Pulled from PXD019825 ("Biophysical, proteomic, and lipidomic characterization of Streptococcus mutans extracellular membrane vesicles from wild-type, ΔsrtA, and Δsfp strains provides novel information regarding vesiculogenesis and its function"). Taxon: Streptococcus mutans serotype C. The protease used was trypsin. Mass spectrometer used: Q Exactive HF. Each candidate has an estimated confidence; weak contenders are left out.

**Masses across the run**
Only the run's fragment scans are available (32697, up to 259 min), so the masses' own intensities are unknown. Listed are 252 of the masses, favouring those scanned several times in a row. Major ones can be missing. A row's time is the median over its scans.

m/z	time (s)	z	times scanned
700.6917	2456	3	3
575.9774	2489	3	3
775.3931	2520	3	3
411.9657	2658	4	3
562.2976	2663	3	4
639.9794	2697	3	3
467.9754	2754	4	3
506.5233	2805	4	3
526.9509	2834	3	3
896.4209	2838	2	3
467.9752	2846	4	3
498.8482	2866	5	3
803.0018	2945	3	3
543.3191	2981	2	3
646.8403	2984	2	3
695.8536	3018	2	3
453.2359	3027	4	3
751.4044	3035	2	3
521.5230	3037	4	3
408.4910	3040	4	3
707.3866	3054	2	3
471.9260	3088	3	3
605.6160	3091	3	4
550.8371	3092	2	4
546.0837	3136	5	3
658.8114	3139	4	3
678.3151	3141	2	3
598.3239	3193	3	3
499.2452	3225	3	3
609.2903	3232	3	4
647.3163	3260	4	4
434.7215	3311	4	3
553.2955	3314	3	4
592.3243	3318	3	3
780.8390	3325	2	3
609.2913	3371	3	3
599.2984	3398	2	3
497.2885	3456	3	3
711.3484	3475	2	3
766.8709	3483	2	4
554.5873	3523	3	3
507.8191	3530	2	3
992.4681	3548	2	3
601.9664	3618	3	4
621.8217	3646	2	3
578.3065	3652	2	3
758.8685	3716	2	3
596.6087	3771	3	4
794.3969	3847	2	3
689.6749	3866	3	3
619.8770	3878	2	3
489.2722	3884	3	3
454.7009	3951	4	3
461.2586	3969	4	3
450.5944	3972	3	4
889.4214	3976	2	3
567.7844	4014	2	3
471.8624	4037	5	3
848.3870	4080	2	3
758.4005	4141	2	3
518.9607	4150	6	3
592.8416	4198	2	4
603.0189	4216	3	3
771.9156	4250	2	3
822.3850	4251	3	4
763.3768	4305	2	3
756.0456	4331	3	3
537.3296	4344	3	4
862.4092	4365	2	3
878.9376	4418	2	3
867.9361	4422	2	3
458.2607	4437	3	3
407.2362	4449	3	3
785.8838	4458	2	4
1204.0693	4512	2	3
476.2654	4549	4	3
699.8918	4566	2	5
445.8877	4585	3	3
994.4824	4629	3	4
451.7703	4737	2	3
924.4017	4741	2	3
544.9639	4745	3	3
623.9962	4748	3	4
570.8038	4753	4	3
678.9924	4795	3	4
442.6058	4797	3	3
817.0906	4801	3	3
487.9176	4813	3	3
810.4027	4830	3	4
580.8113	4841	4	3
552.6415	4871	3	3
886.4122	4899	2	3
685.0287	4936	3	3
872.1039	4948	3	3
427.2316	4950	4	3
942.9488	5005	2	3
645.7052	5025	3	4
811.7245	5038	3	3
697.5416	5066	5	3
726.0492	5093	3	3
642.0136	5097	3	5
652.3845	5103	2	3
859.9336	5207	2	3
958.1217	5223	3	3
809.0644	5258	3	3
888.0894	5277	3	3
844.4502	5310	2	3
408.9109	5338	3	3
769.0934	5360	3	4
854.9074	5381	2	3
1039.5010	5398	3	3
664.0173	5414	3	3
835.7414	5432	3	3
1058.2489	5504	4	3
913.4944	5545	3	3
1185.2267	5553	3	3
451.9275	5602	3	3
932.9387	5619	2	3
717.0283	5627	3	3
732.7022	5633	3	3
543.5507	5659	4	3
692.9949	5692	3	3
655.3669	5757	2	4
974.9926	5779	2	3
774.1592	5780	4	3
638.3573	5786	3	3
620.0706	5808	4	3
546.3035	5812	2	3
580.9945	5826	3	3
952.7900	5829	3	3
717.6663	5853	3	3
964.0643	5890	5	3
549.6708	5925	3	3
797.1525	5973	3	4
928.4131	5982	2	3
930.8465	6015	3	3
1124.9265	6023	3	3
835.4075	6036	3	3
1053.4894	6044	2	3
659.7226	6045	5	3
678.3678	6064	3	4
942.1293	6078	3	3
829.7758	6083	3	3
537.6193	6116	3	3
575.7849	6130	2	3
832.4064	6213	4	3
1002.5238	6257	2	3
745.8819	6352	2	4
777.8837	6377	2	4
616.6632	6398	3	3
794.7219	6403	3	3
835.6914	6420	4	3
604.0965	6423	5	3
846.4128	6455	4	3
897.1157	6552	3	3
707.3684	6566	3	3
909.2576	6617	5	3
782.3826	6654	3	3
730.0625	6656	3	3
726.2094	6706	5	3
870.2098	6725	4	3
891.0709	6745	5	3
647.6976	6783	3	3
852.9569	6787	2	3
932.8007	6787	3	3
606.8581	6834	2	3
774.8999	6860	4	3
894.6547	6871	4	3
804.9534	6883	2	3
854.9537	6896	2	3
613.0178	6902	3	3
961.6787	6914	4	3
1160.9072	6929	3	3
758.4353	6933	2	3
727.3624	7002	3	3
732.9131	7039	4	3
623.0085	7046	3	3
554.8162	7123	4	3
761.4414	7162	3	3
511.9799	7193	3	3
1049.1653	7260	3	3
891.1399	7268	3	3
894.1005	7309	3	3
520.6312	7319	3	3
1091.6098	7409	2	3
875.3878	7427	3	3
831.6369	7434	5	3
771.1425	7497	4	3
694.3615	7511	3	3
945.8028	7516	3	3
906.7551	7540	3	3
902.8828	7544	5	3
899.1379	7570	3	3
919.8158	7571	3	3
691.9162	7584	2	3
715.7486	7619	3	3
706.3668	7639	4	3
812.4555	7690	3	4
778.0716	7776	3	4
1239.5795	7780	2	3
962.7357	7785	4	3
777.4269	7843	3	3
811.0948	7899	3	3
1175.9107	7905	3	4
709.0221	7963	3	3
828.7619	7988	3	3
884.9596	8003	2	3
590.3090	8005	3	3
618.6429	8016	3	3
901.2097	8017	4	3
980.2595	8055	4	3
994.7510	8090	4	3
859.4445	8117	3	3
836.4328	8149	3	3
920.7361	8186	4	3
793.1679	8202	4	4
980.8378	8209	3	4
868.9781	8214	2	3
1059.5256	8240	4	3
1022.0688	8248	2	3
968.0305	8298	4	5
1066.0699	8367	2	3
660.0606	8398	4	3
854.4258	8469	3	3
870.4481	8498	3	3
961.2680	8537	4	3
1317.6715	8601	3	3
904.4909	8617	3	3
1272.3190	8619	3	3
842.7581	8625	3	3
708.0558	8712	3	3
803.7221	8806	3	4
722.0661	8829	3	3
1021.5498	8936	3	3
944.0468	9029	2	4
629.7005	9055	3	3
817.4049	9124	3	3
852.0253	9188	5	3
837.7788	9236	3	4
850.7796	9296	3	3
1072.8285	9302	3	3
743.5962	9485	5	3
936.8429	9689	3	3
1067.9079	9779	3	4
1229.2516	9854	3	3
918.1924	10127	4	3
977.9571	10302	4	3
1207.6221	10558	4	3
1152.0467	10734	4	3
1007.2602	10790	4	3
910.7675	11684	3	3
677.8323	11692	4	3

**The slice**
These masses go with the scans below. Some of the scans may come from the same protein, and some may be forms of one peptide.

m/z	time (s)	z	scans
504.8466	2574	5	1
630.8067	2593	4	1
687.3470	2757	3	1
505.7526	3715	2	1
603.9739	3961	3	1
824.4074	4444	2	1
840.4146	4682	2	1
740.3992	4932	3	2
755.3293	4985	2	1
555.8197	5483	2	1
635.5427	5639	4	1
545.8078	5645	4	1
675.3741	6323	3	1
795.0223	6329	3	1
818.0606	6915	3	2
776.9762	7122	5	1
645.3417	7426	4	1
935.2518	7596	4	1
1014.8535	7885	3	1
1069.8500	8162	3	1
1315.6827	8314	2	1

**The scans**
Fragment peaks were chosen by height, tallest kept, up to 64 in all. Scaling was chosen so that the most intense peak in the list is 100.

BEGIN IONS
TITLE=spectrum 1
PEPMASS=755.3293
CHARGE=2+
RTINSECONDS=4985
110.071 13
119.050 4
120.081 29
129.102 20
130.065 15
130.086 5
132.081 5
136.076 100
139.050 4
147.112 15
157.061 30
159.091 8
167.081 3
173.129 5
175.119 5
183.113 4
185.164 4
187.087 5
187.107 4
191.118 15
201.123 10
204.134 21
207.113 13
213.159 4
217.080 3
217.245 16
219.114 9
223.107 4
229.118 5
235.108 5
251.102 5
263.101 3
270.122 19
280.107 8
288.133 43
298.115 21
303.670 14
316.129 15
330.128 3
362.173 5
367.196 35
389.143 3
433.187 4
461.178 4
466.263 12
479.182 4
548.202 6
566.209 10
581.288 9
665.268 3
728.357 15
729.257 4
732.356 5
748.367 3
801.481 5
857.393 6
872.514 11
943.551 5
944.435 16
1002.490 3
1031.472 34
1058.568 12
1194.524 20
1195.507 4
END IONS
Rank 1: EWYSSEFDVYGK
Estimated probability: 0.99
Peak assignments: 120.081 is Imm-F; 129.102 is y1-H2O; 130.086 is y1-NH3; 136.076 is Imm-Y; 147.112 is y1; 159.091 is Imm-W; 187.107 is y2-NH3; 204.134 is y2; 217.080 is internal SE; 223.107 is internal YS-CO; 235.108 is internal FD-CO; 251.102 is internal YS; 263.101 is internal FD; 288.133 is a2; 298.115 is b2-H2O; 316.129 is b2; 362.173 is internal FDV; 367.196 is y3; 461.178 is b3-H2O; 466.263 is y4; 581.288 is y5; 728.357 is y6; 857.393 is y7; 944.435 is y8; 1031.472 is y9; 1194.524 is y10

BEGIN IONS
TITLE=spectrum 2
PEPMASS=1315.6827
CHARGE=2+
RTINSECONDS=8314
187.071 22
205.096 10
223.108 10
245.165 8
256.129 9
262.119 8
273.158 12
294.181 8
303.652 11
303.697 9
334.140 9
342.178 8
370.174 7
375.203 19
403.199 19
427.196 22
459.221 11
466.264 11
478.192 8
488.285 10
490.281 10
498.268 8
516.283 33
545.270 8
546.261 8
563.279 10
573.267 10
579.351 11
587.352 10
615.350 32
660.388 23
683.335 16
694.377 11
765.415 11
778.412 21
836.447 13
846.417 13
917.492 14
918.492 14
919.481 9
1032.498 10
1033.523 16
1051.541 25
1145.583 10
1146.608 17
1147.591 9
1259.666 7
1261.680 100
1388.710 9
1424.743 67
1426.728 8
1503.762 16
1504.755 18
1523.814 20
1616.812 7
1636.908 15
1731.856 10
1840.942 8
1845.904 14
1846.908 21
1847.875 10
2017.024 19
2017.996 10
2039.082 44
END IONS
Rank 1: GFGESIPTGFLVYPISQAADITAFK as its M+1 isotope
Estimated probability: 0.99
Peak assignments: 187.071 is internal GE; 205.096 is b2; 256.129 is internal PTG; 262.119 is b3; 294.181 is y2; 334.140 is internal FGE; 403.199 is internal PTGF; 466.264 is y4; 478.192 is b5; 516.283 is internal PTGFL; 573.267 is b6-H2O; 579.351 is y5; 615.350 is internal PTGFLV; 694.377 is y6; 765.415 is y7; 836.447 is y8; 1033.523 is y10-H2O; 1051.541 is y10; 1146.608 is y11-H2O; 1147.591 is y11-NH3; 1261.680 is y12; 1424.743 is y13; 1523.814 is y14; 1636.908 is y15; 2039.082 is y19

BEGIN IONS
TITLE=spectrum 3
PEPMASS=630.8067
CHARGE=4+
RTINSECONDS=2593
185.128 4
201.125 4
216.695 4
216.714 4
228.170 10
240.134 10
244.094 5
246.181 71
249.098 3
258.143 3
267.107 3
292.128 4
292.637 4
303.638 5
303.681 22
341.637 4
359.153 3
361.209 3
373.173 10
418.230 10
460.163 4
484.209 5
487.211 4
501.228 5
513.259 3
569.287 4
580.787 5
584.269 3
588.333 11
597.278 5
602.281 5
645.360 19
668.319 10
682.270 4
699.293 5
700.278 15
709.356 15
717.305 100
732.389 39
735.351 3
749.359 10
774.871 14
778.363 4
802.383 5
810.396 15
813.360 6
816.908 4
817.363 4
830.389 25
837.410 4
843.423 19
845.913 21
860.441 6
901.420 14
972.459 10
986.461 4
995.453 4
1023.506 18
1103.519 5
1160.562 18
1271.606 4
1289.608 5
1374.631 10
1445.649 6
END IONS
Rank 1: KEDQTDIAAMKEHYQSGGLGDVK
Estimated probability: 0.99
Peak assignments: 185.128 is internal IA; 228.170 is y2-H2O; 240.134 is b2-H2O; 244.094 is internal DQ; 246.181 is y2; 249.098 is internal EH-H2O; 258.143 is b2; 267.107 is internal EH; 292.128 is internal YQ; 292.637 is b5-H2O²⁺; 359.153 is b6²⁺; 361.209 is y3; 373.173 is b3; 418.230 is y4; 460.163 is internal DQTD; 484.209 is b4-NH3; 501.228 is b4; 580.787 is y11²⁺; 584.269 is b5-H2O; 588.333 is y6; 602.281 is b5; 645.360 is y7; 699.293 is b6-H2O; 700.278 is b6-NH3; 709.356 is y13²⁺; 717.305 is b6; 732.389 is y8; 749.359 is b13²⁺; 774.871 is y14²⁺; 810.396 is y15²⁺; 813.360 is b7-NH3; 830.389 is b7; 837.410 is y16-NH3²⁺; 843.423 is y9-NH3; 845.913 is y16²⁺; 860.441 is y9; 901.420 is b8; 972.459 is b9; 986.461 is b18-H2O²⁺; 995.453 is b18²⁺; 1023.506 is y10; 1103.519 is b10; 1160.562 is y11; 1271.606 is y12-H2O; 1289.608 is y12

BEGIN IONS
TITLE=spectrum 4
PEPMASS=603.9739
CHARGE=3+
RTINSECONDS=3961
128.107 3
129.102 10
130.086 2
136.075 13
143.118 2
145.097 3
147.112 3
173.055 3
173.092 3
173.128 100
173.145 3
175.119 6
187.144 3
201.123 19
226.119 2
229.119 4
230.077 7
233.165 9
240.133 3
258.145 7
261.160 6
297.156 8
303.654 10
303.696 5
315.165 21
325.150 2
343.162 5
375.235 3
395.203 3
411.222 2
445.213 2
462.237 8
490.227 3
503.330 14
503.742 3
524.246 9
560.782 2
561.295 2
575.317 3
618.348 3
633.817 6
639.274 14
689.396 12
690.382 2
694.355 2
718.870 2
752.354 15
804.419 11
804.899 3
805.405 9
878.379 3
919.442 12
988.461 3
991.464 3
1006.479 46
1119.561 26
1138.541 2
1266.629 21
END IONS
Rank 1: SLGN(deam)GIFLSDDADTVRK as its M+1 isotope
Estimated probability: 0.90
Peak assignments: 129.102 is y1-H2O; 130.086 is y1-NH3; 147.112 is y1; 173.055 is internal GN(deam); 173.128 is a2; 201.123 is b2; 230.077 is internal GN(deam)G; 233.165 is internal IF-CO; 240.133 is b3-H2O; 258.145 is b3; 261.160 is internal IF; 343.162 is internal LGN(deam)G; 503.330 is y4; 503.742 is y9²⁺; 618.348 is y5; 633.817 is y11²⁺; 689.396 is y6; 718.870 is y13²⁺; 804.419 is y7; 804.899 is y15²⁺; 805.405 is y15²⁺ M+1; 919.442 is y8; 988.461 is b10-NH3; 1006.479 is y9; 1119.561 is y10; 1266.629 is y11

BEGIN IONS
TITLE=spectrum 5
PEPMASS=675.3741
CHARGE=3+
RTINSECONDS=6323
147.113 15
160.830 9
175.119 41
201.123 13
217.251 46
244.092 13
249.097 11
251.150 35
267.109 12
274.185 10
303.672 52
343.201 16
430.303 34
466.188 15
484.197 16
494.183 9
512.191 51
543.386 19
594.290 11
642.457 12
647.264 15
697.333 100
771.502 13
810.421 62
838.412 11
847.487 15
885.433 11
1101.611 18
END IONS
Rank 1: HLVSMEILSNEEVLGLIK
Estimated probability: 0.99
Peak assignments: 147.113 is y1; 201.123 is internal LS; 244.092 is internal NE; 251.150 is b2; 430.303 is y4; 543.386 is y5; 642.457 is y6; 697.333 is b6; 771.502 is y7; 810.421 is b7; 1101.611 is y10

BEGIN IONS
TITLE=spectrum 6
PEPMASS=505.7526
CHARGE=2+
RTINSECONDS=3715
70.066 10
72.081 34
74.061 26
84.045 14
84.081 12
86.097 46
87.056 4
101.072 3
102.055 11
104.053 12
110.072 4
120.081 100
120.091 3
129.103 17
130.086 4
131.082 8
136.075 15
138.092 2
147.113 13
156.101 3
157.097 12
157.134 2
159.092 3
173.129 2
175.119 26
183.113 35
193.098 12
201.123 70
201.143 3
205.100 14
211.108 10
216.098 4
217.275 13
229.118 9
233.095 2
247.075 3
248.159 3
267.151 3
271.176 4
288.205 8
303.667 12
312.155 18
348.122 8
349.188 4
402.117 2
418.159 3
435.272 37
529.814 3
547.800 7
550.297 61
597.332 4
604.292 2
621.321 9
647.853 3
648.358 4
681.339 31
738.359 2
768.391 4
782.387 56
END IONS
Rank 1: EVTMDFIR
Estimated probability: 0.99
Peak assignments: 72.081 is Imm-V; 74.061 is Imm-T; 84.045 is Imm-E-H2O; 86.097 is Imm-L/I; 102.055 is a1; 104.053 is Imm-M; 120.081 is Imm-F; 175.119 is y1; 201.123 is a2; 205.100 is internal TM-CO; 211.108 is b2-H2O; 229.118 is b2; 233.095 is internal TM; 247.075 is internal MD; 271.176 is y2-NH3; 288.205 is y2; 312.155 is b3-H2O; 348.122 is internal TMD; 435.272 is y3; 550.297 is y4; 681.339 is y5; 782.387 is y6

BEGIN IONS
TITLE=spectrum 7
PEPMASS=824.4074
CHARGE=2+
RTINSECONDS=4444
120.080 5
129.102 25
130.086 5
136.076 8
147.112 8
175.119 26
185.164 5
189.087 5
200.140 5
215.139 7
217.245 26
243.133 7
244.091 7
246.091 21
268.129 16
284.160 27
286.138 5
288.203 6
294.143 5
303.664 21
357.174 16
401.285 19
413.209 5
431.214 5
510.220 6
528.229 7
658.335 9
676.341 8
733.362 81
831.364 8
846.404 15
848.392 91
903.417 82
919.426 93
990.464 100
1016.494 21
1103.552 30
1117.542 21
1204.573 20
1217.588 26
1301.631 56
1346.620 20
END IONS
Rank 1: STIENLAAN(deam)GC(cam)DLIR
Estimated probability: 0.99
Peak assignments: 175.119 is y1; 189.087 is b2; 215.139 is internal TI; 243.133 is internal IE; 244.091 is internal EN; 284.160 is b3-H2O; 288.203 is y2; 357.174 is internal IEN; 401.285 is y3; 431.214 is b4; 528.229 is b5-NH3; 658.335 is b6; 676.341 is y5; 733.362 is y6; 831.364 is y7-NH3; 848.392 is y7; 919.426 is y8; 990.464 is y9; 1103.552 is y10; 1217.588 is y11; 1346.620 is y12

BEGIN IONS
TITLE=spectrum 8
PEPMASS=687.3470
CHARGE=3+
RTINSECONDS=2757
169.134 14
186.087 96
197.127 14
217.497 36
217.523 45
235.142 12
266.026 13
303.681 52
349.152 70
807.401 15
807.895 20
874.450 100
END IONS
Rank 1: ANYVPVGNDQKPMIEQTR
Estimated probability: 0.60
Peak assignments: 169.134 is internal VP-CO; 186.087 is b2; 197.127 is internal VP; 349.152 is b3; 874.450 is y7

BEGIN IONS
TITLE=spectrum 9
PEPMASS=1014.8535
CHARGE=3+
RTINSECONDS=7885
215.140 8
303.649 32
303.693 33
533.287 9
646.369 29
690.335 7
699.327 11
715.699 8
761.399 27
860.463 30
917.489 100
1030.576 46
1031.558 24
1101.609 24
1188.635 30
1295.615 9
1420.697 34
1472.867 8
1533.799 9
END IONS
Rank 1: TSSVNKGETLYDTILTMSALGVDIC(cam)VVR
Estimated probability: 0.90
Peak assignments: 215.140 is internal TL; 533.287 is y4; 646.369 is y5; 761.399 is y6; 860.463 is y7; 917.489 is y8; 1030.576 is y9; 1101.609 is y10; 1188.635 is y11; 1295.615 is b12; 1533.799 is y14

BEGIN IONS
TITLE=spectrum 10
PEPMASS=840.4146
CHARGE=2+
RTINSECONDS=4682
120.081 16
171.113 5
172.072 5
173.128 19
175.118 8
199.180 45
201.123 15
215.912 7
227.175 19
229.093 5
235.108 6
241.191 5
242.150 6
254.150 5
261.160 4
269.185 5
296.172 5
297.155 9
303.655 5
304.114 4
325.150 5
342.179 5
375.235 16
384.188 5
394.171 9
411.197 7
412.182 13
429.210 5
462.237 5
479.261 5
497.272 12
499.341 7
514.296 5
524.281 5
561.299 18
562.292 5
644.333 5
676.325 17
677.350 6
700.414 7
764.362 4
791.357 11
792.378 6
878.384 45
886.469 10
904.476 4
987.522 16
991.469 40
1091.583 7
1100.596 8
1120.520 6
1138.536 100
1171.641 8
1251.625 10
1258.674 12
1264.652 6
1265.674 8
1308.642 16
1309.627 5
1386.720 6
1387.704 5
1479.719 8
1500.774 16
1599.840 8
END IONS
Rank 1: SLGNGIFLSDDADTVR
Estimated probability: 0.99
Peak assignments: 120.081 is Imm-F; 171.113 is internal LG; 172.072 is internal GN; 173.128 is a2; 175.118 is y1; 201.123 is b2; 229.093 is internal GNG; 261.160 is internal IF; 342.179 is internal LGNG; 375.235 is y3; 411.197 is b5-H2O; 412.182 is b5-NH3; 429.210 is b5; 524.281 is b6-H2O; 561.299 is y5; 676.325 is y6; 791.357 is y7; 878.384 is y8; 991.469 is y9; 1120.520 is y10-H2O; 1138.536 is y10; 1251.625 is y11; 1308.642 is y12; 1479.719 is y14
Likely also present: IIFSTDLQVNQSALTGESNPVRK, 3+, precursor 839.78. Ions: 227.175 is b2; 677.350 is b6; 700.414 is y6; 886.469 is y8; 987.522 is y9; 1171.641 is y11; 1258.674 is y12; 1500.774 is y14; 1599.840 is y15

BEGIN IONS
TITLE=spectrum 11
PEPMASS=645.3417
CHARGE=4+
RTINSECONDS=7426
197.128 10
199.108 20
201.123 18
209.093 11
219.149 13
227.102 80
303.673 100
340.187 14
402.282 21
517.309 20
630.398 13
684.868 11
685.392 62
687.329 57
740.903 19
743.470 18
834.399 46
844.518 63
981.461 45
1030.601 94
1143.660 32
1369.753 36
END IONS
Rank 1: KLDTNDFFVEPEIWTLLDKVR
Estimated probability: 0.99
Peak assignments: 199.108 is internal EP-CO; 209.093 is internal EP-H2O; 227.102 is internal EP; 340.187 is b3-NH3; 402.282 is y3; 517.309 is y4; 630.398 is y5; 685.392 is y11²⁺; 687.329 is b6; 740.903 is y12-H2O²⁺; 743.470 is y6; 834.399 is b7; 844.518 is y7; 981.461 is b8; 1030.601 is y8

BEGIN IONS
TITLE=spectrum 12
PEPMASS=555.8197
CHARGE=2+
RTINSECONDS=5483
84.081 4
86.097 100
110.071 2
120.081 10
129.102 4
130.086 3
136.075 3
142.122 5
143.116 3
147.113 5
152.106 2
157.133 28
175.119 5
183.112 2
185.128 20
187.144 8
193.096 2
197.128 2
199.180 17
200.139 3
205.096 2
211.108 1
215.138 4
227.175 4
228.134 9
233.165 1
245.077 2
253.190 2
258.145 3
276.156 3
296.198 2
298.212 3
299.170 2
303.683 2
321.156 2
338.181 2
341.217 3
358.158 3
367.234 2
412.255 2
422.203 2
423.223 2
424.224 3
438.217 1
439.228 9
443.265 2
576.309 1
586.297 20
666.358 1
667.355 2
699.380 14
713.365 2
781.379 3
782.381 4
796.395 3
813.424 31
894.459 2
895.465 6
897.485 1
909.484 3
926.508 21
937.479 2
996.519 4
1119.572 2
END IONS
Rank 1: ALLNLFTYR
Estimated probability: 0.99
Peak assignments: 86.097 is Imm-L/I; 120.081 is Imm-F; 136.075 is Imm-Y; 157.133 is a2; 175.119 is y1; 185.128 is b2; 199.180 is internal LL-CO; 200.139 is internal LN-CO; 227.175 is internal LL; 228.134 is internal LN; 298.212 is b3; 321.156 is y2-NH3; 338.181 is y2; 341.217 is internal LLN; 412.255 is b4; 422.203 is y3-NH3; 439.228 is y3; 586.297 is y4; 699.380 is y5; 796.395 is y6-NH3; 813.424 is y6; 909.484 is y7-NH3; 926.508 is y7

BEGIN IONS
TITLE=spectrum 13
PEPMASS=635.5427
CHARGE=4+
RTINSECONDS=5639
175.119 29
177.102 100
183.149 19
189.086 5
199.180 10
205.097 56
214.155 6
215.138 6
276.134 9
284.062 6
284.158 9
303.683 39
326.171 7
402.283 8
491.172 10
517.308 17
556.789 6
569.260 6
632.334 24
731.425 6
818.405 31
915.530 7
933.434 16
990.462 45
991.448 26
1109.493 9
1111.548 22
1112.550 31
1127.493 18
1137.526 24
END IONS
Rank 1: GFAPIDYHEVDSAFGDWDDVKR
Estimated probability: 0.90
Peak assignments: 175.119 is y1; 177.102 is a2; 205.097 is b2; 276.134 is b3; 326.171 is internal PID; 402.283 is y3; 517.308 is y4; 569.260 is y9²⁺; 632.334 is y5; 818.405 is y6; 933.434 is y7; 990.462 is y8; 1137.526 is y9

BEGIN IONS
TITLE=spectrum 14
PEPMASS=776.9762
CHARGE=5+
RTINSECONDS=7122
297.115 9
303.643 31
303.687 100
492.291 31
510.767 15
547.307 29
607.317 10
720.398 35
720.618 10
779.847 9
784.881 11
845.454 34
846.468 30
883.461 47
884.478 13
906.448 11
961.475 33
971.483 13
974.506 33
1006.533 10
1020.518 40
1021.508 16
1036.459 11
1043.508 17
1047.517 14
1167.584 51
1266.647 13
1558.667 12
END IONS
Rank 1: VMSMYTDPNHIRVEDPGQIEGNMVFHYLDIFGR
Estimated probability: 0.90
Peak assignments: 492.291 is y4; 510.767 is y8²⁺; 607.317 is y5; 720.398 is y6; 784.881 is y13²⁺; 883.461 is y7; 1020.518 is y8; 1167.584 is y9; 1266.647 is y10

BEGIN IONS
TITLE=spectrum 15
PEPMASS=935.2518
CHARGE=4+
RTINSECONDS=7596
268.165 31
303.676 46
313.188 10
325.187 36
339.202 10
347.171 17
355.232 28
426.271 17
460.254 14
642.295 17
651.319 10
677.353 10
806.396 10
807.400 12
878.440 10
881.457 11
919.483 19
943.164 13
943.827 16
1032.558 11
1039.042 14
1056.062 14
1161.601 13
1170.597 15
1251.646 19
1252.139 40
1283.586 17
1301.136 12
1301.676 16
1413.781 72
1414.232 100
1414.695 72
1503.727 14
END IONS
Rank 1: LIQAFAPGIPQVYYVGFLAGKN(deam)DLELLESTKEGR
Estimated probability: 0.40
Other contenders: LIQAFAPGIPQ(deam)VYYVGFLAGKNDLELLESTKEGR (0.10)
Same sequence; the site is what is uncertain.
Peak assignments for the first candidate: 268.165 is internal PGI; 313.188 is internal IQA; 325.187 is internal PQV; 339.202 is internal IPQ; 347.171 is internal QAF; 355.232 is b3; 426.271 is b4; 460.254 is y8²⁺; 677.353 is y6; 806.396 is y7; 919.483 is y8; 943.164 is y25³⁺; 1032.558 is y9; 1161.601 is y10; 1170.597 is y21²⁺; 1252.139 is y22²⁺; 1301.676 is y23²⁺; 1414.232 is y25²⁺

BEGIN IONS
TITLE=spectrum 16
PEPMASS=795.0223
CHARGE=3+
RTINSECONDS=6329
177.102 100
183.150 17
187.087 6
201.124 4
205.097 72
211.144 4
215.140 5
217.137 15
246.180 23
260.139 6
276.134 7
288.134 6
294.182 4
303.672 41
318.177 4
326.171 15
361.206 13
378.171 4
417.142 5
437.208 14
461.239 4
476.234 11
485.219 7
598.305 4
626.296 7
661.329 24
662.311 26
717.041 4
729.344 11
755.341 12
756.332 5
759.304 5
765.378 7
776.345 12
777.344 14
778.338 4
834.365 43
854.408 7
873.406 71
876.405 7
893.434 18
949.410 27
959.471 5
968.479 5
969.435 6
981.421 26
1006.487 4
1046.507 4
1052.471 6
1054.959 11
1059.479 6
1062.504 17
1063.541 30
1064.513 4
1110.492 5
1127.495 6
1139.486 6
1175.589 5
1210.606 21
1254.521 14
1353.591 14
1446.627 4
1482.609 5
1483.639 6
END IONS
Compared with scan 13, this peptide measures about 156.10 Da lighter. The peaks in common include that scan's b2 and b3. Moved by the same mass: that scan's y3 to 246.180 (y2 here), y4 to 361.206 (y3 here), y5 to 476.234 (y4 here), y6 to 662.311 (y5 here), y7 to 777.344 (y6 here).
Rank 1: GFAPIDYHEVDSAFGDWDDVK
Estimated probability: 0.99
Peak assignments: 177.102 is a2; 183.150 is internal PI-CO; 187.087 is b2-H2O; 205.097 is b2; 211.144 is internal PI; 246.180 is y2; 276.134 is b3; 326.171 is internal PID; 361.206 is y3; 417.142 is internal DWD; 476.234 is y4; 662.311 is y5; 777.344 is y6; 834.365 is y7; 949.410 is y16²⁺; 981.421 is y8; 1052.471 is y9; 1139.486 is y10; 1254.521 is y11; 1353.591 is y12; 1482.609 is y13

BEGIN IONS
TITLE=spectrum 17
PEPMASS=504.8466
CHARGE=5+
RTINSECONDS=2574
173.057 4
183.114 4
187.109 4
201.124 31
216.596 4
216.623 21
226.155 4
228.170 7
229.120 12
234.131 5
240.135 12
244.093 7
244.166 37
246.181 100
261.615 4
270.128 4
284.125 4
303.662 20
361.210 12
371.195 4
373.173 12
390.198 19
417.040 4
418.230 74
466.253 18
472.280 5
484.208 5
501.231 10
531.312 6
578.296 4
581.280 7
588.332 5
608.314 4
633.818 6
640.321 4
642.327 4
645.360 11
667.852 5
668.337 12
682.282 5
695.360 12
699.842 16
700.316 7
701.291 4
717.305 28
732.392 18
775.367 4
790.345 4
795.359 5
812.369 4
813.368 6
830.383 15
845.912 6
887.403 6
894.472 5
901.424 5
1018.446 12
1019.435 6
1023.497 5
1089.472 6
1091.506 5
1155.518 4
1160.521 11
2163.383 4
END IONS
Same neutral mass as scan 3, in a different charge state and at about the same time. The peaks in common include scan 3's y2, y3, y4, y6, y7, y8, y10 and y16²⁺.
Rank 1: KEDQTDIAAMKEHYQSGGLGDVK
Estimated probability: 0.99
Peak assignments: 173.057 is internal GD; 201.124 is internal DI-CO; 228.170 is y2-H2O; 229.120 is internal DI; 240.135 is b2-H2O; 244.093 is internal DQ; 246.181 is y2; 361.210 is y3; 371.195 is internal DIAA; 373.173 is b3; 418.230 is y4; 484.208 is b4-NH3; 501.231 is b4; 531.312 is y5; 588.332 is y6; 640.321 is y18³⁺; 645.360 is y7; 717.305 is b6; 732.392 is y8; 812.369 is b7-H2O; 813.368 is b7-NH3; 830.383 is b7; 845.912 is y16²⁺; 901.424 is b8; 1023.497 is y10

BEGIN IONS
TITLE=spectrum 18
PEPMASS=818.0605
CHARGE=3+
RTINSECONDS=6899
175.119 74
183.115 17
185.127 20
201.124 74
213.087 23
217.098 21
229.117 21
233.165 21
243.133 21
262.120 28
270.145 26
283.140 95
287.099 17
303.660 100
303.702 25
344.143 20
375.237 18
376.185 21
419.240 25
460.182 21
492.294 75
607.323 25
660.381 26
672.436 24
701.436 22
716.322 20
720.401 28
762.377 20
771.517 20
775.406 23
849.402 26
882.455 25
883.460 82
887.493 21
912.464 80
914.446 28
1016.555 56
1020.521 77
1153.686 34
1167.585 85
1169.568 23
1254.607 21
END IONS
Relative to scan 14, the neutral mass is about 1428.68 Da lighter. Shared peaks include scan 14's y4, y5, y6, y7, y8 and y9.
Rank 1: VEDPGQIEGNM(ox)VFHYLDIFGR
Estimated probability: 0.85
Peak assignments: 175.119 is y1; 201.124 is a2; 229.117 is b2; 283.140 is internal PGQ; 344.143 is b3; 376.185 is internal DIF; 492.294 is y4; 607.323 is y5; 720.401 is y6; 883.460 is y7; 1020.521 is y8; 1167.585 is y9

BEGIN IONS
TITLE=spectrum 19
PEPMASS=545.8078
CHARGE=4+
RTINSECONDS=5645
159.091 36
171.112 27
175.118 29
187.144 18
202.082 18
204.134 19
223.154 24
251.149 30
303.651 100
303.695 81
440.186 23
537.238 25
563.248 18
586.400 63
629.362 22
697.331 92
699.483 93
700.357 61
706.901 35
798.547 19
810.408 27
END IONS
Against scan 5, the neutral mass is about 156.10 Da heavier. Shared peaks include scan 5's b2, b6 and b7. Shifted by that mass: that scan's y4 to 586.400 (y5 here), y5 to 699.483 (y6 here), y6 to 798.547 (y7 here).
Rank 1: HLVSMEILSNEEVLGLIKR
Estimated probability: 0.90
Peak assignments: 171.112 is internal LG; 175.118 is y1; 202.082 is internal SN; 223.154 is a2; 251.149 is b2; 586.400 is y5; 629.362 is y11²⁺; 697.331 is b6; 699.483 is y6; 798.547 is y7; 810.408 is b7

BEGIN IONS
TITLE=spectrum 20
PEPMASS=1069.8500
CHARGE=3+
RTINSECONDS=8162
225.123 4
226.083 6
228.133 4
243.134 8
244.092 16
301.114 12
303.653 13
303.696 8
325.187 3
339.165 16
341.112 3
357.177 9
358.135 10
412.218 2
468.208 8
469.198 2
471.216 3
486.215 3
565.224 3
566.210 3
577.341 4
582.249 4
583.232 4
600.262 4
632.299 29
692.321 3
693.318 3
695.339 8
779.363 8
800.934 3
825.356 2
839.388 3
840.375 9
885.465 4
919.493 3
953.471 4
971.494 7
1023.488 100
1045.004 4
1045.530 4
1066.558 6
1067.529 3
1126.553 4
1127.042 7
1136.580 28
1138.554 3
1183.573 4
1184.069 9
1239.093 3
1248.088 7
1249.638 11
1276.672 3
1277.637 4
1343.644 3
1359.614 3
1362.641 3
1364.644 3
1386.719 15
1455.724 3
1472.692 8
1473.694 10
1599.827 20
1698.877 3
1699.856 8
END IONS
Rank 1: ELNENIENYFGDAVGGVHLLPFFPSTGDR
Estimated probability: 0.99
Peak assignments: 225.123 is b2-H2O; 226.083 is internal NE-H2O; 228.133 is internal LN; 243.134 is b2; 244.092 is internal NE; 339.165 is b3-H2O; 357.177 is b3; 358.135 is internal NEN; 468.208 is b4-H2O; 469.198 is b4-NH3; 471.216 is internal LNEN; 486.215 is b4; 582.249 is b5-H2O; 583.232 is b5-NH3; 600.262 is b5; 632.299 is y6; 695.339 is b6-H2O; 779.363 is y7; 825.356 is b7-NH3; 885.465 is y17²⁺; 971.494 is y19²⁺; 1023.488 is y9; 1126.553 is y21²⁺; 1136.580 is y10; 1183.573 is y22²⁺; 1184.069 is y22²⁺ M+1; 1239.093 is y23-H2O²⁺; 1248.088 is y23²⁺; 1249.638 is y11; 1386.719 is y12; 1599.827 is y15; 1698.877 is y16

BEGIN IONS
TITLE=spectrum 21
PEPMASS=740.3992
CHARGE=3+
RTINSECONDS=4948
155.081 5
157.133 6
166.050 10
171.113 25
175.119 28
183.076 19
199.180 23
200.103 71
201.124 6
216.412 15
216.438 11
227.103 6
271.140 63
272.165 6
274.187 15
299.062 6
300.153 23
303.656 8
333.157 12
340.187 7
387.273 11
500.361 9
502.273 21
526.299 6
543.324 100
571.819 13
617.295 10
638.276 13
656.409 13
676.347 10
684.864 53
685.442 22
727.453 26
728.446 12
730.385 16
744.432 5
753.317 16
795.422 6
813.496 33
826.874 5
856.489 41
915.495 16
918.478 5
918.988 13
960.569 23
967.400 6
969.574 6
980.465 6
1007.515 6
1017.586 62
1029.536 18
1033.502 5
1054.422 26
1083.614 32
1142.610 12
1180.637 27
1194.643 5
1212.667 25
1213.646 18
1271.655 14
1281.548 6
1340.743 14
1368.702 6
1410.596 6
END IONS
Rank 1: no reliable match

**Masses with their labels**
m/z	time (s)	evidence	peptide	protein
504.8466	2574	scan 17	KEDQTDIAAMKEHYQSGGLGDVK	trpS
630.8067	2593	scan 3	KEDQTDIAAMKEHYQSGGLGDVK	trpS
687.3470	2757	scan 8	ANYVPVGNDQKPMIEQTR (uncertain)	trpS, if the peptide is right
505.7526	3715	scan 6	EVTMDFIR	gtfA
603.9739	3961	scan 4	SLGN(deam)GIFLSDDADTVRK as its M+1 isotope	trpS
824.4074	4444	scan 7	STIENLAAN(deam)GC(cam)DLIR	gtfA
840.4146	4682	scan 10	SLGNGIFLSDDADTVR	trpS
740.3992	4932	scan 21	unknown	-
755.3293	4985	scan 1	EWYSSEFDVYGK	pyrB
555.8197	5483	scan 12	ALLNLFTYR	gtfA
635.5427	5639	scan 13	GFAPIDYHEVDSAFGDWDDVKR	a variant or close relative of gtfA
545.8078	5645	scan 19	HLVSMEILSNEEVLGLIKR	pyrB
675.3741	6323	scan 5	HLVSMEILSNEEVLGLIK	pyrB
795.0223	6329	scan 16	GFAPIDYHEVDSAFGDWDDVK	gtfA
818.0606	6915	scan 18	VEDPGQIEGNM(ox)VFHYLDIFGR	trpS
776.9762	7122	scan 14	VMSMYTDPNHIRVEDPGQIEGNMVFHYLDIFGR	trpS
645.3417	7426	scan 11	KLDTNDFFVEPEIWTLLDKVR	gtfA
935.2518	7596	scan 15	LIQAFAPGIPQVYYVGFLAGKN(deam)DLELLESTKEGR (only a guess)	gtfA, if the peptide is right
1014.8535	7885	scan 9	TSSVNKGETLYDTILTMSALGVDIC(cam)VVR	pyrB
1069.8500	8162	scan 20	ELNENIENYFGDAVGGVHLLPFFPSTGDR	gtfA
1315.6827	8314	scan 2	GFGESIPTGFLVYPISQAADITAFK as its M+1 isotope	trpS

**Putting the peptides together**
- Scans 1, 5, 9 and 19: 4 peptides of Aspartate carbamoyltransferase catalytic subunit (pyrB, Q8DUP5). These scans cover residues 12-30, 82-109 and 195-206 of its 308 residues.
- Scans 2, 3, 4, 10, 14, 17 and 18: 6 peptides of Tryptophan--tRNA ligase (trpS, Q8DRR1). These scans cover residues 121-145, 206-222 and 224-279 of its 340 residues. Scan 8 may belong here too.
- Scans 6, 7, 11, 12, 13, 16 and 20: 7 peptides of Sucrose phosphorylase (gtfA, P10249) or of its close relatives. Scan 15 may belong here too.